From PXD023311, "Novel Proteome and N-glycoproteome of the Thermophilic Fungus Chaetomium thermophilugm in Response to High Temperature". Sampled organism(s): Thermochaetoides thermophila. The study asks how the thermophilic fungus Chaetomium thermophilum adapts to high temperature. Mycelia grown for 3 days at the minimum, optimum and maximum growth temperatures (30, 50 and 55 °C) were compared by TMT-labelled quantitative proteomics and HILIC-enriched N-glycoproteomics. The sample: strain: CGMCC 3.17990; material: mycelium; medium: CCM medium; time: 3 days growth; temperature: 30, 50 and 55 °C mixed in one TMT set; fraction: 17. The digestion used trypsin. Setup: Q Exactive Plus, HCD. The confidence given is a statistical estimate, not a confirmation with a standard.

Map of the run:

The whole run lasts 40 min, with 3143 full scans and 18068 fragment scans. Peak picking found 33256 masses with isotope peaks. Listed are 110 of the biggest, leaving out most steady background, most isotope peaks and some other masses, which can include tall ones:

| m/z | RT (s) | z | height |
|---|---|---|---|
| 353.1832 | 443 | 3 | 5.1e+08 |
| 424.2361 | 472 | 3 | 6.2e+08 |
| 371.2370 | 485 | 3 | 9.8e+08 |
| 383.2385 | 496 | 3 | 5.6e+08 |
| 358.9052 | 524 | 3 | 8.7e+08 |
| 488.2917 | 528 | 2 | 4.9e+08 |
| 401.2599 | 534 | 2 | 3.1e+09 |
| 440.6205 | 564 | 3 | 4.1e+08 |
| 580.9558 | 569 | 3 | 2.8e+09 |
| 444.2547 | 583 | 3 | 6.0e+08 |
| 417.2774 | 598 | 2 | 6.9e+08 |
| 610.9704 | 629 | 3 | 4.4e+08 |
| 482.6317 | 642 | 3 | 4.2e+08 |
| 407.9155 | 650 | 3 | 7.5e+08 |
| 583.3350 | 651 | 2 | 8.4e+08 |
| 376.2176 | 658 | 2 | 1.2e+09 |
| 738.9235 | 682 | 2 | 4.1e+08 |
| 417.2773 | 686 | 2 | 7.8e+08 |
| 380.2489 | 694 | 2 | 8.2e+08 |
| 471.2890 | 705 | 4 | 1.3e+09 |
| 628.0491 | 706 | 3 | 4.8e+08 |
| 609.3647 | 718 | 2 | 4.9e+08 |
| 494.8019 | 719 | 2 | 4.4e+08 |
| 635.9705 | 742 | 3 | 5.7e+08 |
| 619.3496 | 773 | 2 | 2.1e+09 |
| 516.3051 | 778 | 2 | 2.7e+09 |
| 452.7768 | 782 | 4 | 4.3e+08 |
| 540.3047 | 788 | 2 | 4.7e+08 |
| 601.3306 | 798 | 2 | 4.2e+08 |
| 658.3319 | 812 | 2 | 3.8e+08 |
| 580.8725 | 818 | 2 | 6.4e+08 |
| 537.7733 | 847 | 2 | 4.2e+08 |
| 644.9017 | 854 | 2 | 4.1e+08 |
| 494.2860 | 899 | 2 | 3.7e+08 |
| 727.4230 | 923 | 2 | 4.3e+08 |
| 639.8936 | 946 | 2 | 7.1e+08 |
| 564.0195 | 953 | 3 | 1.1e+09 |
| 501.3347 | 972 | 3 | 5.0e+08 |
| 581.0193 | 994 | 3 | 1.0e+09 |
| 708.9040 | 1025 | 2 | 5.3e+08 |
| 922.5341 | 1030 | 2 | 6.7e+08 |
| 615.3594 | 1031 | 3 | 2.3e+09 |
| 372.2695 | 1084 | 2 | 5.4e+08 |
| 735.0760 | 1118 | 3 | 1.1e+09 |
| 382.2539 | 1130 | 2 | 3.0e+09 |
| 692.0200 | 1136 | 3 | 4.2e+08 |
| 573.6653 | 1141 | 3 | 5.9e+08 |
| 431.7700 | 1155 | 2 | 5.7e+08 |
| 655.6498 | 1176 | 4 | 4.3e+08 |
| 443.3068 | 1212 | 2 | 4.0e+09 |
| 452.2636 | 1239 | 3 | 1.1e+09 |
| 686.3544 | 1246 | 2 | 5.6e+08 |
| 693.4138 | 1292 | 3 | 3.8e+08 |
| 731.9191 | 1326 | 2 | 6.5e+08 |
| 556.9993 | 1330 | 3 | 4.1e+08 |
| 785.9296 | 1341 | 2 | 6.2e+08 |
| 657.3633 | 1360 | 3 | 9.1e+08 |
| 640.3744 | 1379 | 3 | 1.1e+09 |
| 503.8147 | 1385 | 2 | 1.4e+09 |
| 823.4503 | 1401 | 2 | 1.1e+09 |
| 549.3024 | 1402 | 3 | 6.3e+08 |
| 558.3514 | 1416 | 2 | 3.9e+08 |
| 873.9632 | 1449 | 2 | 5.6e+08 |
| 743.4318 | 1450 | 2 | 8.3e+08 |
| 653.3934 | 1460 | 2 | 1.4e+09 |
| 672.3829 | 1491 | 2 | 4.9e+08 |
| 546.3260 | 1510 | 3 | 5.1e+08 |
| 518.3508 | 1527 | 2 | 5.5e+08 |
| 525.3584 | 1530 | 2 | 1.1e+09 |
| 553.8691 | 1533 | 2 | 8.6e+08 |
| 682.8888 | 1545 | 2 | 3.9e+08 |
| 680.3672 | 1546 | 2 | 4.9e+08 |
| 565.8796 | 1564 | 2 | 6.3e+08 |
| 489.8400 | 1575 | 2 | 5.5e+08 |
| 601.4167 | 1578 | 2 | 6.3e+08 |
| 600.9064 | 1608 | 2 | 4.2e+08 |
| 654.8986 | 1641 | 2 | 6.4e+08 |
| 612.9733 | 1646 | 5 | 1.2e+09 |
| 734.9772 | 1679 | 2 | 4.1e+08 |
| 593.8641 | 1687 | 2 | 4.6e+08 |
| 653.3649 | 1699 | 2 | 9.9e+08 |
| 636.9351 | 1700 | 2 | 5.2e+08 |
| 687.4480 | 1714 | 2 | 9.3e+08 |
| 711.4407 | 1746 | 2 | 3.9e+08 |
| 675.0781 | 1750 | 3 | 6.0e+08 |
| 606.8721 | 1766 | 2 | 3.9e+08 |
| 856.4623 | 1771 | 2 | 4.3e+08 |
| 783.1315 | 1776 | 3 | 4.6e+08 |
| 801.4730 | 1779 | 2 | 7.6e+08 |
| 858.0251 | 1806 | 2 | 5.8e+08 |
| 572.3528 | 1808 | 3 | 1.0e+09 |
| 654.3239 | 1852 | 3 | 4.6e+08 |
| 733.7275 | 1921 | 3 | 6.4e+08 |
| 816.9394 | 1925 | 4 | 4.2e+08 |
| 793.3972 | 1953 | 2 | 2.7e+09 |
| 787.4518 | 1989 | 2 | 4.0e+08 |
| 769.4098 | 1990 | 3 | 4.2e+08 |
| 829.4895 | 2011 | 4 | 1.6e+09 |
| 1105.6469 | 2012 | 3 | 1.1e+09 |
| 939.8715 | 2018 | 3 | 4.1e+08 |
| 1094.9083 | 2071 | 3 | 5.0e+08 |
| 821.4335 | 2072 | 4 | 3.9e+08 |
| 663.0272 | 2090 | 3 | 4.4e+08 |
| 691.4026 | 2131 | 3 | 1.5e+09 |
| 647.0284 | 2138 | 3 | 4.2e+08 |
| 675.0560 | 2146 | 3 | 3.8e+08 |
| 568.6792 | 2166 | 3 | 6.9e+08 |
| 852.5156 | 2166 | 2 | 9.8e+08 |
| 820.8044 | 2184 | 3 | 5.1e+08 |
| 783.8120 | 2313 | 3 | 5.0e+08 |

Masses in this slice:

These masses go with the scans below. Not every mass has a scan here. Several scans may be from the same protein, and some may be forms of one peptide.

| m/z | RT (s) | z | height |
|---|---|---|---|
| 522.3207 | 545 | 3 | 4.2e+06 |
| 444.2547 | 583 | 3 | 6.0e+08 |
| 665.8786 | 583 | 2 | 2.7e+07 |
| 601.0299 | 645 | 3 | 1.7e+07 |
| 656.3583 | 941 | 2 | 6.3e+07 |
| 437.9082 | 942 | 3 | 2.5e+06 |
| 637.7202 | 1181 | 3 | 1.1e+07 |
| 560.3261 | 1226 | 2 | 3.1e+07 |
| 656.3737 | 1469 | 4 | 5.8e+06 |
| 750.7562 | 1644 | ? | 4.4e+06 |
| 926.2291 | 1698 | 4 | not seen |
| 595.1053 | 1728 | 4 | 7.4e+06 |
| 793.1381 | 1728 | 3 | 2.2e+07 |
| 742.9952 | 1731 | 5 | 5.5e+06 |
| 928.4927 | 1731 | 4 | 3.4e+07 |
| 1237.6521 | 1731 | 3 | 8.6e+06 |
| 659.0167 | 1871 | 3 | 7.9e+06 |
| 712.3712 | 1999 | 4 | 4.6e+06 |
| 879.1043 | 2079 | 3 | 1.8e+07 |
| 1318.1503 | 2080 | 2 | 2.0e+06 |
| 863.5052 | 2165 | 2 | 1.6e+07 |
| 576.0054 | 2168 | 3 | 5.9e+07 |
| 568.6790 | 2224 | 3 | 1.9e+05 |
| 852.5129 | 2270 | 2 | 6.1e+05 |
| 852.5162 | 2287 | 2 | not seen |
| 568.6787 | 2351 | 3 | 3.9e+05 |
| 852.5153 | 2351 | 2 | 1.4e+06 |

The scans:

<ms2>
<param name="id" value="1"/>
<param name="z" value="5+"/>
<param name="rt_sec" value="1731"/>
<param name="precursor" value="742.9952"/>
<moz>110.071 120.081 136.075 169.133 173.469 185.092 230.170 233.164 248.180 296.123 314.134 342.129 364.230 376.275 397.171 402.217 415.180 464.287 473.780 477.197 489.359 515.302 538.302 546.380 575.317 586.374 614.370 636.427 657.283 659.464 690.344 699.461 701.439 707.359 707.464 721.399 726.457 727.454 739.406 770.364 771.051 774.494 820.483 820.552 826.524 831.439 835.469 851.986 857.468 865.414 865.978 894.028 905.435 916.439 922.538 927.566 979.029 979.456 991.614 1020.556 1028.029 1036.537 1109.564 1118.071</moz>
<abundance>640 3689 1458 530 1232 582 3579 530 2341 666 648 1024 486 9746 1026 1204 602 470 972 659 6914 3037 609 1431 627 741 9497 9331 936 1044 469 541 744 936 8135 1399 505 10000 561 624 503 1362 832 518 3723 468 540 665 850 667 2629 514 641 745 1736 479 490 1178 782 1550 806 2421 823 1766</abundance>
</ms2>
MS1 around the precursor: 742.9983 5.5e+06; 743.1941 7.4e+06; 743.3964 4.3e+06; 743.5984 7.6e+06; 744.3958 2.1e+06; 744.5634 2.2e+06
Peak labels: 376.275: y1 +K(+229.16) | 489.359: y2 +I | 636.427: y3 +F | 707.464: y4 +A | 820.552: y5 +I | 991.614: y7 +GN | 402.217: b2 +(+229.16)-GD | 515.302: b3 +L | 614.370: b4 +V | 727.454: b5 +L | 826.524: b6 +V | 927.566: b7 +T | 865.978: b12++ | 979.029: b14++ +PE | 1036.537: b15++ +D | 1118.071: b16++ +Y | 857.468: b12-NH3++ | 1028.029: b15-NH3++ | 1109.564: b16-NH3++ | 586.374: a4 | 699.461: a5 | 185.092: internal PS | 296.123: internal PSE-H2O | 314.134: internal PSE | 342.129: internal PED | 415.180: internal PSET | 477.197: internal YPSE | 575.317: internal GC(+57.02)K(+229.16) | 690.344: internal DGC(+57.02)K(+229.16) | 120.081: imm F | 136.075: imm Y | 230.170: intact tag
Call: (+229.16)-GDLVLVTNDGC(+57.02)K(+229.16)PEDYPSETAGNIAFIK(+229.16)
Confidence: 99%

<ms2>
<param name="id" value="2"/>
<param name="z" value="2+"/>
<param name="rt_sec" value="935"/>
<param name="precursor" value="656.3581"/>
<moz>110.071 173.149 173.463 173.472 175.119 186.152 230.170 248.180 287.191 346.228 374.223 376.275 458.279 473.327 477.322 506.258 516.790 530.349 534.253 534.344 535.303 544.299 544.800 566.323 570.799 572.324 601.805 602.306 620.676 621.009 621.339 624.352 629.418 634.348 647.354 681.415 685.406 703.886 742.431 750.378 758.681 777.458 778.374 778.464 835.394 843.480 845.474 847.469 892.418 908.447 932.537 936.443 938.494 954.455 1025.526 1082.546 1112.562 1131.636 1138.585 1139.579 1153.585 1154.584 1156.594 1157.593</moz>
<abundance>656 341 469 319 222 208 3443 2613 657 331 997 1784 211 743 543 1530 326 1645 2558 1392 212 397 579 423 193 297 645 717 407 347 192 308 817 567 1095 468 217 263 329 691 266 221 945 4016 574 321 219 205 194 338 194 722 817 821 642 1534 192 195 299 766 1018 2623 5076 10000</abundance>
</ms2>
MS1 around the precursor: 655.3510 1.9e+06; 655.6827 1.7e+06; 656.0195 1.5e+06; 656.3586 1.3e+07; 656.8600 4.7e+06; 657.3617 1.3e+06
Peak labels: 376.275: y1 +K(+229.16) | 477.322: y2 +T | 534.344: y3 +G | 681.415: y4 +F | 778.464: y5 +P | 938.494: y6 +C(+57.02) | 1025.526: y7 +S | 287.191: b1 +(+229.16)-G | 374.223: b2 +S | 534.253: b3 +C(+57.02) | 778.374: b5 +PF | 835.394: b6 +G | 936.443: b7 +T | 346.228: a2 | 506.258: a3 | 750.378: a5 | 908.447: a7 | 647.354: precursor-H2O++ | 230.170: intact tag
Call: (+229.16)-GSC(+57.02)PFGTK(+229.16)
Confidence: 99%

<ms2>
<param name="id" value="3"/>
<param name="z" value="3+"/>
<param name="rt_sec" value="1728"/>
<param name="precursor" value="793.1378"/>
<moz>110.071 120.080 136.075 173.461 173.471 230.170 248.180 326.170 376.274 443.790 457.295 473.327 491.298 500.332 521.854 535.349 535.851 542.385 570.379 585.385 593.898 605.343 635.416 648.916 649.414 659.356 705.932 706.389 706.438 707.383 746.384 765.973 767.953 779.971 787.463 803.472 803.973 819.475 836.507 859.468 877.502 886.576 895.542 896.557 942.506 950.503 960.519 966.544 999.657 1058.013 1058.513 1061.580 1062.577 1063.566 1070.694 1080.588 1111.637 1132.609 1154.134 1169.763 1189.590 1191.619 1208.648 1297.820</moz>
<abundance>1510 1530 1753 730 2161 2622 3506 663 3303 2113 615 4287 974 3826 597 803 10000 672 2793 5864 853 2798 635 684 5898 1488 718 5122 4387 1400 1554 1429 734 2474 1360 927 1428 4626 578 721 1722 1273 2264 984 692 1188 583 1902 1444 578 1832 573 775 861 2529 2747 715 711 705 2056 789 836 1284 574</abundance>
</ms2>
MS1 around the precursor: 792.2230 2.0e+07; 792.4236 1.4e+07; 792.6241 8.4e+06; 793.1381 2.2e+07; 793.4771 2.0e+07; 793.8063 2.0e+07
Peak labels: 376.274: y1 +K(+229.16) | 491.298: y2 +D | 605.343: y3 +N | 706.389: y4 +T | 819.475: y5 +I | 966.544: y6 +F | 1080.588: y7 +N | 1208.648: y8 +Q | 886.576: b4 | 443.790: b4++ | 999.657: b5 +L | 500.332: b5++ | 1070.694: b6 +A | 535.851: b6++ | 1169.763: b7 +V | 585.385: b7++ | 1297.820: b8 +Q | 649.414: b8++ | 706.438: b9++ +N | 779.971: b10++ +F | 836.507: b11++ +I | 1062.577: y7-H2O | 1063.566: y7-NH3 | 1191.619: y8-NH3 | 787.463: precursor-NH3+++ | 120.080: imm F | 230.170: intact tag
Call: (+229.16)-K(+229.16)VAELAVQNFITNDK(+229.16)
Confidence: 99%

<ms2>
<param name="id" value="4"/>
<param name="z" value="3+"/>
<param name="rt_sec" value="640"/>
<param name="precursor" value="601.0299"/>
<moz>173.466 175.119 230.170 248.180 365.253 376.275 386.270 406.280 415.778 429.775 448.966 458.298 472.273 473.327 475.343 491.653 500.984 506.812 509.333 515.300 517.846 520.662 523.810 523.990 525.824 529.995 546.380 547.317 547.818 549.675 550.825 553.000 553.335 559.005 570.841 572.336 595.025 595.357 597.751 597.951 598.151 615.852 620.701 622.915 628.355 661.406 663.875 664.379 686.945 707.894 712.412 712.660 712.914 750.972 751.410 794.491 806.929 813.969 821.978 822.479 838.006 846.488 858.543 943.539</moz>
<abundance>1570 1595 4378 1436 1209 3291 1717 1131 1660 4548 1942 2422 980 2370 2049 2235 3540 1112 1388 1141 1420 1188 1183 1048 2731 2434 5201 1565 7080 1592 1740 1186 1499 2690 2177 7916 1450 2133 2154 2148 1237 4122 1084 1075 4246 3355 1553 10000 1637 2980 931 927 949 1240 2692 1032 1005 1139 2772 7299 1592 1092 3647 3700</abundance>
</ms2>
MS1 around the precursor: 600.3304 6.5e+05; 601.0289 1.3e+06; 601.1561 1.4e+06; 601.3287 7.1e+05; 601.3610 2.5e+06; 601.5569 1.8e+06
Peak labels: 376.275: y1 +K(+229.16) | 475.343: y2 +V | 546.380: y3 +A | 661.406: y4 +N(+0.98) | 846.488: y6 +GQ | 943.539: y7 +P | 472.273: y7++ | 365.253: b3++ +(+229.16)-K(+229.16)AA | 858.543: b4 +E | 429.775: b4++ | 506.812: b6++ +PG | 570.841: b7++ +Q | 628.355: b8++ +N(+0.98) | 663.875: b9++ +A | 595.025: precursor-H2O+++ | 595.357: precursor-NH3+++ | 230.170: intact tag
Call: (+229.16)-K(+229.16)AAEPGQN(+0.98)AVK(+229.16)
Confidence: 99%

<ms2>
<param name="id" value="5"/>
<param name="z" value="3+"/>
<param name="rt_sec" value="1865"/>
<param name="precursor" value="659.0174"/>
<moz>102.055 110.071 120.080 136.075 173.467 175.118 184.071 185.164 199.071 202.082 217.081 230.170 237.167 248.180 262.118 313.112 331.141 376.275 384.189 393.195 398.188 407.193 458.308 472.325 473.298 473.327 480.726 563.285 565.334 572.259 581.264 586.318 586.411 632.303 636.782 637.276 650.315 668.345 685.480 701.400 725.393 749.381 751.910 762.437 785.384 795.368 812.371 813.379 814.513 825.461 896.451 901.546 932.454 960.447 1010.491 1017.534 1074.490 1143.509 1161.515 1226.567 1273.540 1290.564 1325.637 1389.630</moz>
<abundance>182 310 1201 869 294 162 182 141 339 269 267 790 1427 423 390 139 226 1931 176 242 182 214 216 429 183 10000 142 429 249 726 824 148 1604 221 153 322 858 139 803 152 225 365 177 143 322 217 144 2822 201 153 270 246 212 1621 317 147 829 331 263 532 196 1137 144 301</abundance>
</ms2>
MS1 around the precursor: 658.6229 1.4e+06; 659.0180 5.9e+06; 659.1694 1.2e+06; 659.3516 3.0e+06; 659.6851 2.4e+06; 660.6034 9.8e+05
Peak labels: 376.275: y1 +K(+229.16) | 473.327: y2 +P | 237.167: y2++ | 586.411: y3 +L | 685.480: y4 +V | 901.546: y6 +SE | 563.285: b2 +(+229.16)-WM(+15.99) | 650.315: b3 +S | 813.379: b4 +Y | 960.447: b5 +F | 1074.490: b6 +N | 1161.515: b7 +S | 1290.564: b8 +E | 1389.630: b9 +V | 586.318: b3-CH4SO | 632.303: b3-H2O | 749.381: b4-CH4SO | 795.368: b4-H2O | 896.451: b5-CH4SO | 1010.491: b6-CH4SO | 1143.509: b7-H2O | 1226.567: b8-CH4SO | 1273.540: b8-NH3 | 1325.637: b9-CH4SO | 785.384: a4 | 932.454: a5 | 184.071: internal NS-H2O | 199.071: internal SE-H2O | 202.082: internal NS | 217.081: internal SE | 262.118: internal FN | 102.055: imm E | 120.080: imm F | 136.075: imm Y | 230.170: intact tag
Call: (+229.16)-WM(+15.99)SYFNSEVLPK(+229.16)
Confidence: 99%

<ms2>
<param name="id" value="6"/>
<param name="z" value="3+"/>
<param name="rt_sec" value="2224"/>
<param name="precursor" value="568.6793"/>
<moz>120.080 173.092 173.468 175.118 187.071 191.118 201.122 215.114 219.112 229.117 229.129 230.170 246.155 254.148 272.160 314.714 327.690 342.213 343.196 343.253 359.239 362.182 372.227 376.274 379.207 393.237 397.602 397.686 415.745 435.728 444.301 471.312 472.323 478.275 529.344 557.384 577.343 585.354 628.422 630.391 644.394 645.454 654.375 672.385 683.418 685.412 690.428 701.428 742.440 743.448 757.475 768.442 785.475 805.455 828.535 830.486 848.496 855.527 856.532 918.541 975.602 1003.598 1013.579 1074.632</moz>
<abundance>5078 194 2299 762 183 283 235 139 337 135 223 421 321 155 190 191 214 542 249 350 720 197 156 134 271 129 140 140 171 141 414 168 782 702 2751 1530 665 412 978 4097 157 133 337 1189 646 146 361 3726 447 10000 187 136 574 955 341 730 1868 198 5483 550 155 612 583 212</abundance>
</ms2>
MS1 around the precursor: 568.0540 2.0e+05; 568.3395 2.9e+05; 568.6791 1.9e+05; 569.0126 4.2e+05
Peak labels: 175.118: y1 +R | 246.155: y2 +A | 359.239: y3 +I | 472.323: y4 +I | 529.344: y5 +G | 630.391: y6 +T | 701.428: y7 +A | 848.496: y8 +F | 343.253: b1 +(+229.16)-L | 444.301: b2 +T | 557.384: b3 +L | 628.422: b4 +A | 743.448: b5 +D | 856.532: b6 +L | 1003.598: b7 +F | 1074.632: b8 +A | 229.129: y2-NH3 | 342.213: y3-NH3 | 683.418: y7-H2O | 830.486: y8-H2O | 415.745: y8-H2O++ | 672.385: y13-H2O++ | 828.535: a6 | 975.602: a7 | 173.092: internal AT | 187.071: internal AD | 191.118: internal FA-CO | 201.122: internal DL-CO | 219.112: internal FA | 229.117: internal DL | 254.148: internal TGI-H2O | 272.160: internal TGI | 343.196: internal ATGI | 120.080: imm F | 230.170: intact tag
Call: (+229.16)-LTLADLFATGIIAR
Confidence: 99%

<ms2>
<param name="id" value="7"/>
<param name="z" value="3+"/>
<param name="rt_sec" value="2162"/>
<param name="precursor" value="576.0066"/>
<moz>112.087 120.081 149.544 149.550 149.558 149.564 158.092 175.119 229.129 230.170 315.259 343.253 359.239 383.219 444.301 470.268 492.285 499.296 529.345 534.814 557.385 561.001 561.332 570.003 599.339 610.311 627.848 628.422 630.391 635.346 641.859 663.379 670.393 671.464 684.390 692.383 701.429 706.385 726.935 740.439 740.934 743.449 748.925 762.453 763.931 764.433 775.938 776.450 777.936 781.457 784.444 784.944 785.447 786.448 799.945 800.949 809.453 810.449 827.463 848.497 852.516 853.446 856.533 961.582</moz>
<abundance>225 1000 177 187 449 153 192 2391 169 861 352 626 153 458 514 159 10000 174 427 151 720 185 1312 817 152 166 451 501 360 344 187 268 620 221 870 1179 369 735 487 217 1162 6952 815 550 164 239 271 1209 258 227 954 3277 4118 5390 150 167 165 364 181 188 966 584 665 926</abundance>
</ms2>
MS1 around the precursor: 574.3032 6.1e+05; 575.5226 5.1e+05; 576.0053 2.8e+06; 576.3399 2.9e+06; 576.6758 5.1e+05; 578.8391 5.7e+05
Against scan 6, the neutral mass is about 21.98 Da heavier. The peaks in common include scan 6's b3, b4, y1, y3, y5, y6, y7 and y8.
Peak labels: 175.119: y1 +R | 359.239: y3 +IA | 529.345: y5 +GI | 630.391: y6 +T | 701.429: y7 +A | 848.497: y8 +F | 961.582: y9 +L | 641.859: y12++ +LAD(+21.98) | 692.383: y13++ +T | 343.253: b1 +(+229.16)-L | 444.301: b2 +T | 557.385: b3 +L | 628.422: b4 +A | 158.092: y1-NH3 | 229.129: y2-NH3 | 315.259: a1 | 570.003: precursor-H2O+++ | 112.087: imm R-NH3 | 120.081: imm F | 230.170: intact tag
Call: (+229.16)-LTLADLFATGIIAR with a sodium ion in place of a proton (+21.982 Da) (unlocalised)
Confidence: 90%

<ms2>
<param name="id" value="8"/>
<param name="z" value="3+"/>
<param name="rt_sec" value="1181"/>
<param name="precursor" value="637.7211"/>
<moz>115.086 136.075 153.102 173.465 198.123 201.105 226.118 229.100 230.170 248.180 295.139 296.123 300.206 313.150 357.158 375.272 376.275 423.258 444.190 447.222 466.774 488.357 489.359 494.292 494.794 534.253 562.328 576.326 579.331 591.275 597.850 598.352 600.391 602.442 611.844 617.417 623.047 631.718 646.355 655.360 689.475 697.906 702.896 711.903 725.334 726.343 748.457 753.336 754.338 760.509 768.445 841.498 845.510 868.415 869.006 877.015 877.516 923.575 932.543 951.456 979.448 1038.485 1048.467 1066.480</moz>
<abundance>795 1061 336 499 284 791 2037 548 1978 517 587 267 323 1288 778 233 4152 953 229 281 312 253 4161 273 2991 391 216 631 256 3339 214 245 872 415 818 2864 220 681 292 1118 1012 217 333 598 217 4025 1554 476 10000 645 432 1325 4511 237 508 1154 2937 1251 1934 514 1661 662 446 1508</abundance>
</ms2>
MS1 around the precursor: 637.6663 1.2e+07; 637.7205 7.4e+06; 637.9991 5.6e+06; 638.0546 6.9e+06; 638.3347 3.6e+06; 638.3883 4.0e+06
Peak labels: 376.275: y1 +K(+229.16) | 489.359: y2 +L | 602.442: y3 +I | 689.475: y4 +S | 760.509: y5 +A | 923.575: y6 +Y | 494.794: b4++ | 576.326: b5++ +Y | 611.844: b6++ +A | 655.360: b7++ +S | 711.903: b8++ +I | 768.445: b9++ +L | 646.355: b7-H2O++ | 702.896: b8-H2O++ | 631.718: precursor-H2O+++ | 136.075: imm Y | 230.170: intact tag
Call: (+229.16)-TK(+229.16)QD(+57.02)YASILK(+229.16)
Confidence: 70%
Other contenders: something else 30%

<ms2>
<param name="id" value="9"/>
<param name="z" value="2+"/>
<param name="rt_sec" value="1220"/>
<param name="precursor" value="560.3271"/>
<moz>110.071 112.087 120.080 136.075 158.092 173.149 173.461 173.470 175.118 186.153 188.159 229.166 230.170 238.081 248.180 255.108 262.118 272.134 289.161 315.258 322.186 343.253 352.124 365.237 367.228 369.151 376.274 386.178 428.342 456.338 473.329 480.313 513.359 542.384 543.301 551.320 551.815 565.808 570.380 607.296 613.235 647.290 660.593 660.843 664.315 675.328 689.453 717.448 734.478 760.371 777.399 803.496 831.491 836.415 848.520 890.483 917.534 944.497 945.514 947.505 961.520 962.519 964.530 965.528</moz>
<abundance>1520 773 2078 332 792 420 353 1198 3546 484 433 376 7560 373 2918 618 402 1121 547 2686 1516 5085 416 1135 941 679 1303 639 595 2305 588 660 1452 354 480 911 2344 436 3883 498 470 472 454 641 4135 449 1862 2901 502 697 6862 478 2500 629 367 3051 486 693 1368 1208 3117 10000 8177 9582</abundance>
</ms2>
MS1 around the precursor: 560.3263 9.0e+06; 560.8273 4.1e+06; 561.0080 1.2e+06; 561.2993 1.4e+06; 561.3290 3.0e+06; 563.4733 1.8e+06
Peak labels: 175.118: y1 +R | 289.161: y2 +N | 607.296: y5 +GFN | 664.315: y6 +G | 777.399: y7 +I | 343.253: b1 +(+229.16)-L | 456.338: b2 +I | 513.359: b3 +G | 570.380: b4 +G | 717.448: b5 +F | 831.491: b6 +N | 158.092: y1-NH3 | 272.134: y2-NH3 | 386.178: y3-NH3 | 647.290: y6-NH3 | 760.371: y7-NH3 | 315.258: a1 | 428.342: a2 | 542.384: a4 | 689.453: a5 | 803.496: a6 | 551.320: precursor-H2O++ | 551.815: precursor-NH3++ | 262.118: internal GGF | 112.087: imm R-NH3 | 120.080: imm F | 230.170: intact tag
Call: (+229.16)-LIGGFNNR
Confidence: 99%

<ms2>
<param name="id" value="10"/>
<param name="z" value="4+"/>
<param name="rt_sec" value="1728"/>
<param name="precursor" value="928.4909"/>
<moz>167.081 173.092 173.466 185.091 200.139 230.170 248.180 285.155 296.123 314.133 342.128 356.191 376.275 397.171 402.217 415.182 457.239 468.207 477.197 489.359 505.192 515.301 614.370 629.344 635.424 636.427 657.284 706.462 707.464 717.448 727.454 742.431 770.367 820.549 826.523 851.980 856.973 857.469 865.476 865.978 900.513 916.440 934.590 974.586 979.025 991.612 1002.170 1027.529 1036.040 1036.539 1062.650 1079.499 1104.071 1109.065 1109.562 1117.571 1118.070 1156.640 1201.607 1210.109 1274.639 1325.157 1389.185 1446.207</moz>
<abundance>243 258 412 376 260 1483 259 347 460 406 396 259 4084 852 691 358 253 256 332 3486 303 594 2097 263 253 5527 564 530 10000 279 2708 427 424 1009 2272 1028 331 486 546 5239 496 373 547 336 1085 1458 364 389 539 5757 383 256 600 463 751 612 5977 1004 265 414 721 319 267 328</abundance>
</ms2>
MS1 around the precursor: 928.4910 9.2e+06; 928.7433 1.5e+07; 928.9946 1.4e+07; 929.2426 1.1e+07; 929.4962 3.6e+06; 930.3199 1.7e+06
Same neutral mass as scan 1, at another charge and at about the same time. The peaks in common include scan 1's b15++, b16++, y1, y2, y3, y4, y5 and y7.
Peak labels: 376.275: y1 +K(+229.16) | 489.359: y2 +I | 636.427: y3 +F | 707.464: y4 +A | 820.549: y5 +I | 934.590: y6 +N | 991.612: y7 +G | 1062.650: y8 +A | 402.217: b2 +(+229.16)-GD | 515.301: b3 +L | 614.370: b4 +V | 727.454: b5 +L | 826.523: b6 +V | 1156.640: b9 +TND | 865.978: b12++ +GC(+57.02)K(+229.16) | 979.025: b14++ +PE | 1036.539: b15++ +D | 1118.070: b16++ +Y | 1210.109: b18++ +PS | 1274.639: b19++ +E | 1325.157: b20++ +T | 1389.185: b22++ +AG | 1446.207: b23++ +N | 974.586: y7-NH3 | 856.973: b12-H2O++ | 857.469: b12-NH3++ | 1027.529: b15-H2O++ | 1109.065: b16-H2O++ | 1109.562: b16-NH3++ | 1201.607: b18-NH3++ | 167.081: internal PS-H2O | 173.092: internal TA | 185.091: internal PS | 285.155: internal GNI | 296.123: internal PSE-H2O | 314.133: internal PSE | 342.128: internal PED | 356.191: internal AGNI | 415.182: internal PSET | 477.197: internal YPSE | 505.192: internal PEDY | 230.170: intact tag
Call: (+229.16)-GDLVLVTNDGC(+57.02)K(+229.16)PEDYPSETAGNIAFIK(+229.16)
Confidence: 99%

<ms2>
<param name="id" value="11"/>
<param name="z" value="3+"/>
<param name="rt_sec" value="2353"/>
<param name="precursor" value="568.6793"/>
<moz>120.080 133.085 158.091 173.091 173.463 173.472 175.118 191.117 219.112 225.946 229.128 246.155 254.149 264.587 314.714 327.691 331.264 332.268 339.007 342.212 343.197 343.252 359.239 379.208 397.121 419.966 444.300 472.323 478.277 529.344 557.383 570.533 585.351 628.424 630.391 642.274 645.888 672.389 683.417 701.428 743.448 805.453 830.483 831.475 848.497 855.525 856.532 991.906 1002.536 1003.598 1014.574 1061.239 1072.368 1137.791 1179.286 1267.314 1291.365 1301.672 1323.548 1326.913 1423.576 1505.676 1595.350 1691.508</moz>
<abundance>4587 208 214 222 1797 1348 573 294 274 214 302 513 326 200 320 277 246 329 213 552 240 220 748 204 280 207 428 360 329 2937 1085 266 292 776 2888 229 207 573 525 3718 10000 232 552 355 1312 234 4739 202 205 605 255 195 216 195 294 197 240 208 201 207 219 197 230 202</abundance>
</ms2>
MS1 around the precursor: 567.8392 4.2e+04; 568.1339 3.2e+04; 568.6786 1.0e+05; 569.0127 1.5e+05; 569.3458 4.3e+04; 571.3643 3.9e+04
Same precursor as scan 6, but 2 min later. Recurring here: that scan's y1, y2, y3, y4, y5, y6, y7 and y8.
Peak labels: 175.118: y1 +R | 246.155: y2 +A | 359.239: y3 +I | 472.323: y4 +I | 529.344: y5 +G | 630.391: y6 +T | 701.428: y7 +A | 848.497: y8 +F | 343.252: b1 +(+229.16)-L | 444.300: b2 +T | 557.383: b3 +L | 628.424: b4 +A | 743.448: b5 +D | 856.532: b6 +L | 1003.598: b7 +F | 158.091: y1-NH3 | 229.128: y2-NH3 | 342.212: y3-NH3 | 683.417: y7-H2O | 830.483: y8-H2O | 831.475: y8-NH3 | 672.389: y13-H2O++ | 173.091: internal AT | 191.117: internal FA-CO | 219.112: internal FA | 343.197: internal ATGI | 120.080: imm F
Call: (+229.16)-LTLADLFATGIIAR
Confidence: 99%

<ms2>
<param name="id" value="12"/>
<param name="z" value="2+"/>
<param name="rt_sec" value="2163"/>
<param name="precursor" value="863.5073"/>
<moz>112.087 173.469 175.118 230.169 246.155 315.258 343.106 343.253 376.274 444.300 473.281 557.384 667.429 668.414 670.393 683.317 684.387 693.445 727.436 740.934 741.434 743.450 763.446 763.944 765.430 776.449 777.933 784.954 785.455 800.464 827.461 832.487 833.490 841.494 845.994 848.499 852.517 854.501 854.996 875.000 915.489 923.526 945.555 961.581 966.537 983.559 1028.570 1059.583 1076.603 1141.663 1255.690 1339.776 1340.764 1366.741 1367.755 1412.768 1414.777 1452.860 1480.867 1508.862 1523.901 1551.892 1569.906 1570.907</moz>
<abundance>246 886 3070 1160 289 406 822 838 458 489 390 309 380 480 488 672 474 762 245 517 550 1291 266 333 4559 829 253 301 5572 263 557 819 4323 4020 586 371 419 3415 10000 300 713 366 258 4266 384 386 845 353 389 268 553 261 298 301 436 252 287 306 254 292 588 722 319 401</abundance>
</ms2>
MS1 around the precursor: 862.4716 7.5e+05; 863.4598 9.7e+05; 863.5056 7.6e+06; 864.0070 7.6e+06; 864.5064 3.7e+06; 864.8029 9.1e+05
Same neutral mass as scan 7, in a different charge state and at about the same time. Shared peaks include scan 7's b1, b2, b3, y1, y8 and y9.
Peak labels: 175.118: y1 +R | 246.155: y2 +A | 848.499: y8 | 961.581: y9 +L | 343.253: b1 +(+229.16)-L | 444.300: b2 +T | 557.384: b3 +L | 765.430: b5 +AD(+21.98) | 1480.867: b12 | 1551.892: b13 +A | 1366.741: y13-NH3 | 315.258: a1 | 1452.860: a12 | 1523.901: a13 | 854.501: precursor-H2O++ | 854.996: precursor-NH3++ | 112.087: imm R-NH3 | 230.169: intact tag | 1367.755: y13-NH3 isotope
Call: (+229.16)-LTLADLFATGIIAR, carrying a sodium ion in place of a proton (+21.982 Da) at an undetermined site
Confidence: 90%

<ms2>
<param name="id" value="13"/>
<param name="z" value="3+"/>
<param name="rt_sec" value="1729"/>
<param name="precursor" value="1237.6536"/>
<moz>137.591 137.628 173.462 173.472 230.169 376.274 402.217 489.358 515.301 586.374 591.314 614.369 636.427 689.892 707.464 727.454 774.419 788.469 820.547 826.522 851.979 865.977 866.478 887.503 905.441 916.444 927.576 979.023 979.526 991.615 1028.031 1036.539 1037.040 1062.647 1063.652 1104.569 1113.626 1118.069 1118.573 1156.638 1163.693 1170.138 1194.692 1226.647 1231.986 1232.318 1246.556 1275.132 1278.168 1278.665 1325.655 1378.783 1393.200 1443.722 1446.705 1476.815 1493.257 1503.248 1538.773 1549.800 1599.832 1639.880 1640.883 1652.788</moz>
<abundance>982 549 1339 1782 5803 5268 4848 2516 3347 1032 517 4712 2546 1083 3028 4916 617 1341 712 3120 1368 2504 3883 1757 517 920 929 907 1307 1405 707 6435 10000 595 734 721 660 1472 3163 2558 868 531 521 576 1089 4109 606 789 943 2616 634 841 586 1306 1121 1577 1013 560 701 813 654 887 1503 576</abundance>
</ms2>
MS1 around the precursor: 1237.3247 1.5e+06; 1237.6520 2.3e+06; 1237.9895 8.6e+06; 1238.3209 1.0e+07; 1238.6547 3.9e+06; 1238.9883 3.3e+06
Same neutral mass as scan 1, at another charge and at about the same time. Recurring here: that scan's b15++, b16++, y1, y2, y3, y4, y5 and y7.
Peak labels: 376.274: y1 +K(+229.16) | 489.358: y2 +I | 636.427: y3 +F | 707.464: y4 +A | 820.547: y5 +I | 991.615: y7 +GN | 1062.647: y8 +A | 1163.693: y9 +T | 1476.815: y12 +PSE | 1639.880: y13 +Y | 1278.168: y19++ | 402.217: b2 +(+229.16)-GD | 515.301: b3 +L | 614.369: b4 +V | 727.454: b5 +L | 826.522: b6 +V | 927.576: b7 +T | 1156.638: b9 +ND | 865.977: b12++ +GC(+57.02)K(+229.16) | 979.023: b14++ +PE | 1036.539: b15++ +D | 1118.069: b16++ +Y | 1028.031: b15-NH3++ | 586.374: a4 | 1231.986: precursor-NH3+++ | 230.169: intact tag | 866.478: b12++ isotope | 979.526: b14++ isotope | 1037.040: b15++ isotope | 1063.652: y8 isotope | 1118.573: b16++ isotope | 1232.318: precursor-NH3+++ isotope | 1278.665: y19++ isotope | 1640.883: y13 isotope
Call: (+229.16)-GDLVLVTNDGC(+57.02)K(+229.16)PEDYPSETAGNIAFIK(+229.16)
Confidence: 99%

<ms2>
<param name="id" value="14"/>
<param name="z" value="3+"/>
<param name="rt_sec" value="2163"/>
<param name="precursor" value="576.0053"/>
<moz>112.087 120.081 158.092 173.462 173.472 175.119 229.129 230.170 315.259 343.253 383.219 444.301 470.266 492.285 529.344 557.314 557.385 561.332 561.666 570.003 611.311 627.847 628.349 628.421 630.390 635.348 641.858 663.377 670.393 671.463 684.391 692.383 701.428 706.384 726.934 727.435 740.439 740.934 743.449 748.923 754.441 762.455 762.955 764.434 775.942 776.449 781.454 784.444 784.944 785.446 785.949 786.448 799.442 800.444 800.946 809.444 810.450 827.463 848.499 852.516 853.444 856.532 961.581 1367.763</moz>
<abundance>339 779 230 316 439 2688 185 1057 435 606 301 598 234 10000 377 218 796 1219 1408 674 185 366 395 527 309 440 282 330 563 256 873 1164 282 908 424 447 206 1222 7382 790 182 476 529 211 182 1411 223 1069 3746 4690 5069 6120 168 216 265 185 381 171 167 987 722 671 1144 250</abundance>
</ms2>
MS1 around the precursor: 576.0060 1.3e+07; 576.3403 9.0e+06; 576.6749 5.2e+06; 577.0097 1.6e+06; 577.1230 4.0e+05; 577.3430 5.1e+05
The same precursor as scan 7 and at about the same time. Shared peaks include that scan's y1, y5, y6, y7, y8, y9, y12++ and y13++.
Peak labels: 175.119: y1 +R | 529.344: y5 | 630.390: y6 +T | 701.428: y7 +A | 848.499: y8 +F | 961.581: y9 +L | 641.858: y12++ +LAD(+21.98) | 692.383: y13++ +T | 343.253: b1 +(+229.16)-L | 444.301: b2 +T | 557.385: b3 +L | 628.421: b4 +A | 1367.763: b11 | 158.092: y1-NH3 | 229.129: y2-NH3 | 315.259: a1 | 570.003: precursor-H2O+++ | 112.087: imm R-NH3 | 120.081: imm F | 230.170: intact tag
Call: (+229.16)-LTLADLFATGIIAR with a sodium ion in place of a proton (+21.982 Da); the site is not settled
Confidence: 90%

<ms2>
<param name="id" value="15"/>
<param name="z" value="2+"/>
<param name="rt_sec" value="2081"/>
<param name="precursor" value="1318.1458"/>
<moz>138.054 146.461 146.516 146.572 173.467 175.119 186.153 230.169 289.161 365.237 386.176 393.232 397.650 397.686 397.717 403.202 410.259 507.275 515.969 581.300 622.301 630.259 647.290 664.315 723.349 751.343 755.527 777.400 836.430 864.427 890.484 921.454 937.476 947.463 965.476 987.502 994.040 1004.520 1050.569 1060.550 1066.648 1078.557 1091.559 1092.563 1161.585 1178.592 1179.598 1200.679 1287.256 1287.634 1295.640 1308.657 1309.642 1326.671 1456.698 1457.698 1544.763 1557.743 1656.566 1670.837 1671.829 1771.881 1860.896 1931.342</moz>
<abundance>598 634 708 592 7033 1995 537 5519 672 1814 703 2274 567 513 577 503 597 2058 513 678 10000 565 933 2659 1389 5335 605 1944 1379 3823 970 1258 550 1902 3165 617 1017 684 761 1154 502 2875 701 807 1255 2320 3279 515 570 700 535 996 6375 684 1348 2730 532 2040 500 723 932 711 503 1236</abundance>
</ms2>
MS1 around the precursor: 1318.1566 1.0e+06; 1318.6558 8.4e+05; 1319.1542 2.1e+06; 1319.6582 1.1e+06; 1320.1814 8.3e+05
Relative to scan 9, this peptide measures about 1515.64 Da heavier. Shared peaks include that scan's y1, y2, y6 and y7.
Peak labels: 175.119: y1 +R | 289.161: y2 +N | 403.202: y3 +N | 664.315: y6 +GGF | 777.400: y7 +I | 890.484: y8 +L | 1004.520: y9 +N | 1091.559: y10 +S | 1178.592: y11 +S | 1309.642: y12 +M | 1456.698: y13 +F | 1557.743: y14 +T | 1670.837: y15 +L | 1771.881: y16 +T | 393.232: b1 +(+229.16)-Y | 507.275: b2 +N | 622.301: b3 +D | 751.343: b4 +E | 864.427: b5 +L | 965.476: b6 +T | 1078.557: b7 +L | 1179.598: b8 +T | 1326.671: b9 +F | 1457.698: b10 +M | 1544.763: b11 +S | 386.176: y3-NH3 | 647.290: y6-NH3 | 987.502: y9-NH3 | 947.463: b6-H2O | 1060.550: b7-H2O | 1161.585: b8-H2O | 1308.657: b9-H2O | 365.237: a1 | 723.349: a4 | 836.430: a5 | 937.476: a6 | 1050.569: a7 | 230.169: intact tag | 1092.563: y10 isotope | 1671.829: y15 isotope
Call: (+229.16)-YNDELTLTFMSSNLIGGFNNR
Confidence: 99%

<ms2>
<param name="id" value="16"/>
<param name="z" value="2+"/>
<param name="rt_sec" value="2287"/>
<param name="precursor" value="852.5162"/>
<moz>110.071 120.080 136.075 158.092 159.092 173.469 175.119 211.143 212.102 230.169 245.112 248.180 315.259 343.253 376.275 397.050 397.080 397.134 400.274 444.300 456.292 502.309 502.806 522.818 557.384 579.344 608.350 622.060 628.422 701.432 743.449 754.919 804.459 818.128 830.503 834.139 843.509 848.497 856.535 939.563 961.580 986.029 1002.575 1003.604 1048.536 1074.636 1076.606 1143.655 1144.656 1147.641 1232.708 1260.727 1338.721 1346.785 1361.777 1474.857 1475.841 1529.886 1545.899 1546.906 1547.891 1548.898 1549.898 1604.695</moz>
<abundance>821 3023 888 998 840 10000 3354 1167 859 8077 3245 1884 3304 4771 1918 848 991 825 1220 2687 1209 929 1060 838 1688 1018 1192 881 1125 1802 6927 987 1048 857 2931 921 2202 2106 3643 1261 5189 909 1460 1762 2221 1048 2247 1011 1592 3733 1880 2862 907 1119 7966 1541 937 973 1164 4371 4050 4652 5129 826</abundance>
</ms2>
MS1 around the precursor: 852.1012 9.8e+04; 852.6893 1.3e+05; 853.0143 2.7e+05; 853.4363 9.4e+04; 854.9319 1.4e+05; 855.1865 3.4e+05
Same neutral mass as scan 6, at another charge. Shared peaks include that scan's b4, b5, b6, b7, b8, y1, y7 and y8.
Peak labels: 175.119: y1 +R | 701.432: y7 | 848.497: y8 +F | 961.580: y9 +L | 1076.606: y10 +D | 1147.641: y11 +A | 1260.727: y12 +L | 1361.777: y13 +T | 343.253: b1 +(+229.16)-L | 444.300: b2 +T | 557.384: b3 +L | 628.422: b4 +A | 743.449: b5 +D | 856.535: b6 +L | 1003.604: b7 +F | 1074.636: b8 +A | 1232.708: b10 +TG | 158.092: y1-NH3 | 315.259: a1 | 843.509: precursor-H2O++ | 120.080: imm F | 230.169: intact tag
Call: (+229.16)-LTLADLFATGIIAR
Confidence: 99%

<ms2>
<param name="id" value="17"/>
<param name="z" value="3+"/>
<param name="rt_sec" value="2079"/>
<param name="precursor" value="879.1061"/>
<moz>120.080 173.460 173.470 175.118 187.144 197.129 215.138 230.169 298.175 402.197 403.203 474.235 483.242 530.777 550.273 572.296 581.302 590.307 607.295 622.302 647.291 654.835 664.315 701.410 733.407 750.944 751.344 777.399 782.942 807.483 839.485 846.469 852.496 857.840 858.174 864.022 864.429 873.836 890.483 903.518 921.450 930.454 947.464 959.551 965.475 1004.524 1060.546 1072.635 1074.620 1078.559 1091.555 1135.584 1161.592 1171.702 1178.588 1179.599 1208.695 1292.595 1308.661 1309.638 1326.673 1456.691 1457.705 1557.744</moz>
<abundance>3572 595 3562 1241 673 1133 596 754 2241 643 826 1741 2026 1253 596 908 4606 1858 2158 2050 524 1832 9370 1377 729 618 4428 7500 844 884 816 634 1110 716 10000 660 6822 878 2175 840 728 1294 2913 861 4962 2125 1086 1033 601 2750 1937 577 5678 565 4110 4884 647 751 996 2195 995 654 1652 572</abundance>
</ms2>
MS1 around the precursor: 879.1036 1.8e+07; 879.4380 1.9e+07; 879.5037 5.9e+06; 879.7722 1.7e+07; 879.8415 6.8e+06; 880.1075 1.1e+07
Same neutral mass as scan 15, in a different charge state and at about the same time. Shared peaks include scan 15's y7, y8, y9, y10, y11, y12, y13 and y14.
Peak labels: 175.118: y1 +R | 403.203: y3 +NN | 550.273: y4 +F | 607.295: y5 +G | 664.315: y6 +G | 777.399: y7 +I | 890.483: y8 +L | 1004.524: y9 +N | 1091.555: y10 +S | 1178.588: y11 +S | 1309.638: y12 +M | 1456.691: y13 +F | 1557.744: y14 +T | 622.302: b3 +(+229.16)-YND | 751.344: b4 +E | 864.429: b5 +L | 965.475: b6 +T | 1078.559: b7 +L | 1179.599: b8 +T | 1326.673: b9 +F | 1457.705: b10 +M | 647.291: y6-NH3 | 1292.595: y12-NH3 | 947.464: b6-H2O | 1060.546: b7-H2O | 1161.592: b8-H2O | 1308.661: b9-H2O | 187.144: internal LT-CO | 197.129: internal LT-H2O | 215.138: internal LT | 402.197: internal SSNL | 120.080: imm F | 230.169: intact tag
Call: (+229.16)-YNDELTLTFMSSNLIGGFNNR
Confidence: 99%

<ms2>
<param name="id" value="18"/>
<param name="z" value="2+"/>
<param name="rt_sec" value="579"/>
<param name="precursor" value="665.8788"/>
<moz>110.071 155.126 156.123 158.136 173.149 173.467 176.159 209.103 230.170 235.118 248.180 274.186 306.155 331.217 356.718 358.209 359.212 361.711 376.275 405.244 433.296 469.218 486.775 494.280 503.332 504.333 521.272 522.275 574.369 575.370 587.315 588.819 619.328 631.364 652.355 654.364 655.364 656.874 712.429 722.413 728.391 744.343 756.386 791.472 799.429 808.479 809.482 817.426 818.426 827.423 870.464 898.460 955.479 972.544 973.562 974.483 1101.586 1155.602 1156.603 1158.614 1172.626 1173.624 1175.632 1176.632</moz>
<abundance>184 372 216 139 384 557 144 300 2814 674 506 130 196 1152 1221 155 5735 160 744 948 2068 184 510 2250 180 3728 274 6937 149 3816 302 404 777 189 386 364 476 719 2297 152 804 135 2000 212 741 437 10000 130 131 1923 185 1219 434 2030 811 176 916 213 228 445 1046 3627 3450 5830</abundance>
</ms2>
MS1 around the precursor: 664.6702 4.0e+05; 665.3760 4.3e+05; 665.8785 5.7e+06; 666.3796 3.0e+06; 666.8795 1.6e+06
Peak labels: 376.275: y1 +K(+229.16) | 433.296: y2 +G | 504.333: y3 +A | 575.370: y4 +A | 712.429: y5 +H | 356.718: y5++ | 809.482: y6 +P | 405.244: y6++ | 972.544: y7 +Y | 486.775: y7++ | 359.212: b1 +(+229.16)-E | 522.275: b2 +Y | 619.328: b3 +P | 756.386: b4 +H | 827.423: b5 +A | 898.460: b6 +A | 955.479: b7 +G | 331.217: a1 | 494.280: a2 | 728.391: a4 | 799.429: a5 | 870.464: a6 | 656.874: precursor-H2O++ | 209.103: internal HA | 235.118: internal PH | 306.155: internal PHA | 469.218: internal YPHA | 110.071: imm H | 230.170: intact tag
Call: (+229.16)-EYPHAAGK(+229.16)
Confidence: 99%

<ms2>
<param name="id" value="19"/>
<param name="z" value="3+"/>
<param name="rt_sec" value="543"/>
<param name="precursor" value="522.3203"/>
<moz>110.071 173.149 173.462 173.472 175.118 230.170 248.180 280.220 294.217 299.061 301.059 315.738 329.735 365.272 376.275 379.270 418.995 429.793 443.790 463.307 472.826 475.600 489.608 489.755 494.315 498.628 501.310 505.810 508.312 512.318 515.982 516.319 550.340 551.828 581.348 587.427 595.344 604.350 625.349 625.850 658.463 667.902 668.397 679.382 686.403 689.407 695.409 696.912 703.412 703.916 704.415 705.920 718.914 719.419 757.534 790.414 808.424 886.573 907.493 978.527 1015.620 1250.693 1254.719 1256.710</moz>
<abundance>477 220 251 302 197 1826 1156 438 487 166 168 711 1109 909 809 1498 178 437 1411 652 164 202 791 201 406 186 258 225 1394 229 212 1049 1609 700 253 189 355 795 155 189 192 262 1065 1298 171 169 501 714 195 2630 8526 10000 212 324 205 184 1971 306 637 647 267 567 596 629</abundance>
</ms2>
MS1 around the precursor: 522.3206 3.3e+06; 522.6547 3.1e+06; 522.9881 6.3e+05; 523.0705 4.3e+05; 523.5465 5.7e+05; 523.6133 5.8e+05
Peak labels: 376.275: y1 +K(+229.16) | 463.307: y2 +S | 550.340: y3 +S | 679.382: y4 +E | 808.424: y5 +E | 907.493: y6 +V | 978.527: y7 +A | 587.427: b1 +(+229.16)-K(+229.16) | 294.217: b1++ | 658.463: b2 +A | 329.735: b2++ | 757.534: b3 +V | 379.270: b3++ | 886.573: b4 +E | 443.790: b4++ | 1015.620: b5 +E | 508.312: b5++ | 551.828: b6++ +S | 595.344: b7++ +S | 790.414: y5-H2O | 516.319: precursor-H2O+++ | 230.170: intact tag
Call: (+229.16)-K(+229.16)AVEESSK(+229.16)
Confidence: 99%

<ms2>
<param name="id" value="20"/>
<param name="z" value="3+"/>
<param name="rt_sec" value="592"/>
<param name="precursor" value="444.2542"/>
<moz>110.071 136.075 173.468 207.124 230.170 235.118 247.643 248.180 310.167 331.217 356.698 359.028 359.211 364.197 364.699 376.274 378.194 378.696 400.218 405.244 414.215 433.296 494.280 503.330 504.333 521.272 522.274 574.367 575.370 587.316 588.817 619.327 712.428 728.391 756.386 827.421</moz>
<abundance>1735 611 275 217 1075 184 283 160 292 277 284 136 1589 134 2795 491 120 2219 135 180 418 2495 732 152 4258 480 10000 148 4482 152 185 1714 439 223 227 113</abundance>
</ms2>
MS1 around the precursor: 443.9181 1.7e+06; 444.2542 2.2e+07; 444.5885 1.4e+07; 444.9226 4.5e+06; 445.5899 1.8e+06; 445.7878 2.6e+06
The same neutral mass as scan 18, at another charge and at about the same time. Shared peaks include that scan's b4, b5, y1, y2, y3, y4, y5 and y6++.
Peak labels: 376.274: y1 +K(+229.16) | 433.296: y2 +G | 504.333: y3 +A | 575.370: y4 +A | 712.428: y5 +H | 405.244: y6++ +P | 359.211: b1 +(+229.16)-E | 522.274: b2 +Y | 619.327: b3 +P | 756.386: b4 +H | 378.696: b4++ | 827.421: b5 +A | 414.215: b5++ | 331.217: a1 | 494.280: a2 | 728.391: a4 | 207.124: internal PH-CO | 235.118: internal PH | 110.071: imm H | 136.075: imm Y | 230.170: intact tag
Call: (+229.16)-EYPHAAGK(+229.16)
Confidence: 99%

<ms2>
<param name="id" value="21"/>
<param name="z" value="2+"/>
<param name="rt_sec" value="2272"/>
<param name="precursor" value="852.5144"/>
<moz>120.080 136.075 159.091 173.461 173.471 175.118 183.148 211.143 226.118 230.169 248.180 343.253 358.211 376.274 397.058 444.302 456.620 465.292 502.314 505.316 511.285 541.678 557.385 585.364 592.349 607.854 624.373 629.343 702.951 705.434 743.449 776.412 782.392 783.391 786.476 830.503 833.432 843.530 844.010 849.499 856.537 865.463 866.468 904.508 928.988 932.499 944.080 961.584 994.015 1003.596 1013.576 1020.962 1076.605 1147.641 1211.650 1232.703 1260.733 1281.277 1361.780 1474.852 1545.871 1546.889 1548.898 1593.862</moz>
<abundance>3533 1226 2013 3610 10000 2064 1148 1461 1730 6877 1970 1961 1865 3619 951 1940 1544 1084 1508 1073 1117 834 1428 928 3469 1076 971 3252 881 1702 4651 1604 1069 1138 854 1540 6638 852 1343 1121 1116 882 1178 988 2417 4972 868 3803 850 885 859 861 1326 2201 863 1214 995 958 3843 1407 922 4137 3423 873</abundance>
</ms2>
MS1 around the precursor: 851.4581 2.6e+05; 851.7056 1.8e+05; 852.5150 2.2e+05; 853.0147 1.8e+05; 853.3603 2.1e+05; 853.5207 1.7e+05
Same neutral mass as scan 6, in a different charge state. Recurring here: that scan's b1, b2, b3, b5, b6, b7 and y1.
Peak labels: 175.118: y1 +R | 961.584: y9 | 1076.605: y10 +D | 1147.641: y11 +A | 1260.733: y12 +L | 1361.780: y13 +T | 343.253: b1 +(+229.16)-L | 444.302: b2 +T | 557.385: b3 +L | 743.449: b5 +AD | 856.537: b6 +L | 1003.596: b7 +F | 1232.703: b10 +ATG | 844.010: precursor-NH3++ | 120.080: imm F | 230.169: intact tag
Call: (+229.16)-LTLADLFATGIIAR
Confidence: 99%

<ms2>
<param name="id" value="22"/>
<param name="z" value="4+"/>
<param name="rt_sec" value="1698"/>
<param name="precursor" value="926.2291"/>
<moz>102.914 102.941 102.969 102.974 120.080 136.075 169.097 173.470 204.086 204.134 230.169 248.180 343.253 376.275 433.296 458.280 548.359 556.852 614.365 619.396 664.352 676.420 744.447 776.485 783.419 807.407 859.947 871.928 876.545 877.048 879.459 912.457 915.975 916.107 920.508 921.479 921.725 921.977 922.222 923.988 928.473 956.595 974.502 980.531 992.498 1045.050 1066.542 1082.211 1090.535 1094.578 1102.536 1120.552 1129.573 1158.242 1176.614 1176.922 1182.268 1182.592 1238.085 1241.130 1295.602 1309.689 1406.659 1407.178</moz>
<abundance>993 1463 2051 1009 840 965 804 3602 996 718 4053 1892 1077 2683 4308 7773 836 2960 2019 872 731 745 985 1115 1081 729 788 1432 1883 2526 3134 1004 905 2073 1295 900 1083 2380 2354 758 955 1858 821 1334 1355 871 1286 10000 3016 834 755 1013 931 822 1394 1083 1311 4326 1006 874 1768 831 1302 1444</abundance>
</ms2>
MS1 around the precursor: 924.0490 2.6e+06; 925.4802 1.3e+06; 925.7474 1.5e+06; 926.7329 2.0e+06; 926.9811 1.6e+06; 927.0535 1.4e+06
Peak labels: 376.275: y1 +K(+229.16) | 433.296: y2 +G | 956.595: y7 | 556.852: y8++ +R | 614.365: y9++ +D | 859.947: y12++ +WSW(+31.99) | 923.988: y13++ +Q | 980.531: y14++ +L | 1045.050: y15++ +E | 1094.578: y16++ +V | 879.459: y19+++ +REY | 1082.211: y25+++ | 1120.552: y26+++ +D | 343.253: b1 +(+229.16)-L | 458.280: b2 +D | 783.419: b5 +PNN | 1066.542: b8 +PAD | 807.407: b12++ | 871.928: b13++ +E | 928.473: b14++ +L | 992.498: b15++ +Q | 1238.085: b18++ +WSW(+31.99) | 1295.602: b19++ +D | 916.107: b20+++ +R | 1090.535: b25+++ | 1309.689: y19-H2O++ | 921.725: precursor-H2O++++ | 921.977: precursor-NH3++++ | 169.097: internal PA | 136.075: imm Y | 230.169: intact tag | 922.222: precursor-NH3++++ isotope
Call: (+229.16)-LDPNNPADREYVELQWSW(+31.99)DRPLVVDGK(+229.16)
Confidence: 45%
Other contenders: (+229.16)-LDPNNPADREYVELQW(+31.99)SWDRPLVVDGK(+229.16) 45%
The doubt is over which residue is modified.

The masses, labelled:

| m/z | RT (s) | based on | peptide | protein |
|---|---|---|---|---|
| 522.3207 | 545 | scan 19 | (+229.16)-K(+229.16)AVEESSK(+229.16) | Elongation factor 1-gamma-like protein (G0SGX0) |
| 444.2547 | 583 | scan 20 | (+229.16)-EYPHAAGK(+229.16) | Elongation factor 1-gamma-like protein (G0SGX0) |
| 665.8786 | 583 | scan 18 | (+229.16)-EYPHAAGK(+229.16) | Elongation factor 1-gamma-like protein (G0SGX0) |
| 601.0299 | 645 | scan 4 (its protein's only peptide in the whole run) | (+229.16)-K(+229.16)AAEPGQN(+0.98)AVK(+229.16) | Ubiquitin-conjugating enzyme E2 2 (G0SD69) (rests on one peptide) |
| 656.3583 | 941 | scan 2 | (+229.16)-GSC(+57.02)PFGTK(+229.16) | Peptide hydrolase (G0S7N9) |
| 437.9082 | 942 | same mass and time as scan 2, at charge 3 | (+229.16)-GSC(+57.02)PFGTK(+229.16) | Peptide hydrolase (G0S7N9) |
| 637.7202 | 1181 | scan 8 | (+229.16)-TK(+229.16)QD(+57.02)YASILK(+229.16) (uncertain) | Elongation factor 1-gamma-like protein (G0SGX0), if the peptide is right |
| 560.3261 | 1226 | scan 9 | (+229.16)-LIGGFNNR | Elongation factor 1-gamma-like protein (G0SGX0) |
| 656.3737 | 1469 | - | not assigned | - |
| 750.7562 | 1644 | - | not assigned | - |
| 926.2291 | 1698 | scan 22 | (+229.16)-LDPNNPADREYVELQWSW(+31.99)DRPLVVDGK(+229.16) (site uncertain) | Elongation factor 1-gamma-like protein (G0SGX0) |
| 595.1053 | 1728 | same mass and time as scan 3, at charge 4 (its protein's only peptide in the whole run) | (+229.16)-K(+229.16)VAELAVQNFITNDK(+229.16) | Eukaryotic peptide chain release factor subunit 1-like protein (G0S4P5) (rests on one peptide) |
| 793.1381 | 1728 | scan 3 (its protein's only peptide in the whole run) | (+229.16)-K(+229.16)VAELAVQNFITNDK(+229.16) | Eukaryotic peptide chain release factor subunit 1-like protein (G0S4P5) (rests on one peptide) |
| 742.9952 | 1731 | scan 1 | (+229.16)-GDLVLVTNDGC(+57.02)K(+229.16)PEDYPSETAGNIAFIK(+229.16) | Peptide hydrolase (G0S7N9) |
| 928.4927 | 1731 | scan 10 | (+229.16)-GDLVLVTNDGC(+57.02)K(+229.16)PEDYPSETAGNIAFIK(+229.16) | Peptide hydrolase (G0S7N9) |
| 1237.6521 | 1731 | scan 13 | (+229.16)-GDLVLVTNDGC(+57.02)K(+229.16)PEDYPSETAGNIAFIK(+229.16) | Peptide hydrolase (G0S7N9) |
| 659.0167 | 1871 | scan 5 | (+229.16)-WM(+15.99)SYFNSEVLPK(+229.16) | Elongation factor 1-gamma-like protein (G0SGX0) |
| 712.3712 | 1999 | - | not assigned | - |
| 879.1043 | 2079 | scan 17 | (+229.16)-YNDELTLTFMSSNLIGGFNNR | Elongation factor 1-gamma-like protein (G0SGX0) |
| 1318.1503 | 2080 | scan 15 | (+229.16)-YNDELTLTFMSSNLIGGFNNR | Elongation factor 1-gamma-like protein (G0SGX0) |
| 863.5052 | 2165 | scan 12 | (+229.16)-LTLADLFATGIIAR, carrying a sodium ion in place of a proton (+21.982 Da) at an undetermined site | Elongation factor 1-gamma-like protein (G0SGX0) |
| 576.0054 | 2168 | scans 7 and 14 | (+229.16)-LTLADLFATGIIAR plus a sodium ion in place of a proton (+21.982 Da), site not determined | Elongation factor 1-gamma-like protein (G0SGX0) |
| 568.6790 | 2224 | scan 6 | (+229.16)-LTLADLFATGIIAR | Elongation factor 1-gamma-like protein (G0SGX0) |
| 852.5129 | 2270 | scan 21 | (+229.16)-LTLADLFATGIIAR | Elongation factor 1-gamma-like protein (G0SGX0) |
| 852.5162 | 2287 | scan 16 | (+229.16)-LTLADLFATGIIAR | Elongation factor 1-gamma-like protein (G0SGX0) |
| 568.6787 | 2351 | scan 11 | (+229.16)-LTLADLFATGIIAR | Elongation factor 1-gamma-like protein (G0SGX0) |
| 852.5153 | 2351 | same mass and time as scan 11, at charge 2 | (+229.16)-LTLADLFATGIIAR | Elongation factor 1-gamma-like protein (G0SGX0) |

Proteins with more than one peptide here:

- Scans 1, 2, 10 and 13: 2 peptides of Peptide hydrolase (CTHT_0037000, G0S7N9, Chaetomium thermophilum). These scans cover residues 162-189 and 191-198 of its 528 residues.
- Scans 5, 6, 7, 9, 11, 12, 14, 15, 16, 17, 18, 19, 20, 21 and 22: 7 peptides of Elongation factor 1-gamma-like protein (CTHT_0067860, G0SGX0, Chaetomium thermophilum). These scans cover residues 96-107, 124-131, 155-168, 304-324 and 376-410 of its 413 residues. Scan 8 may belong here too.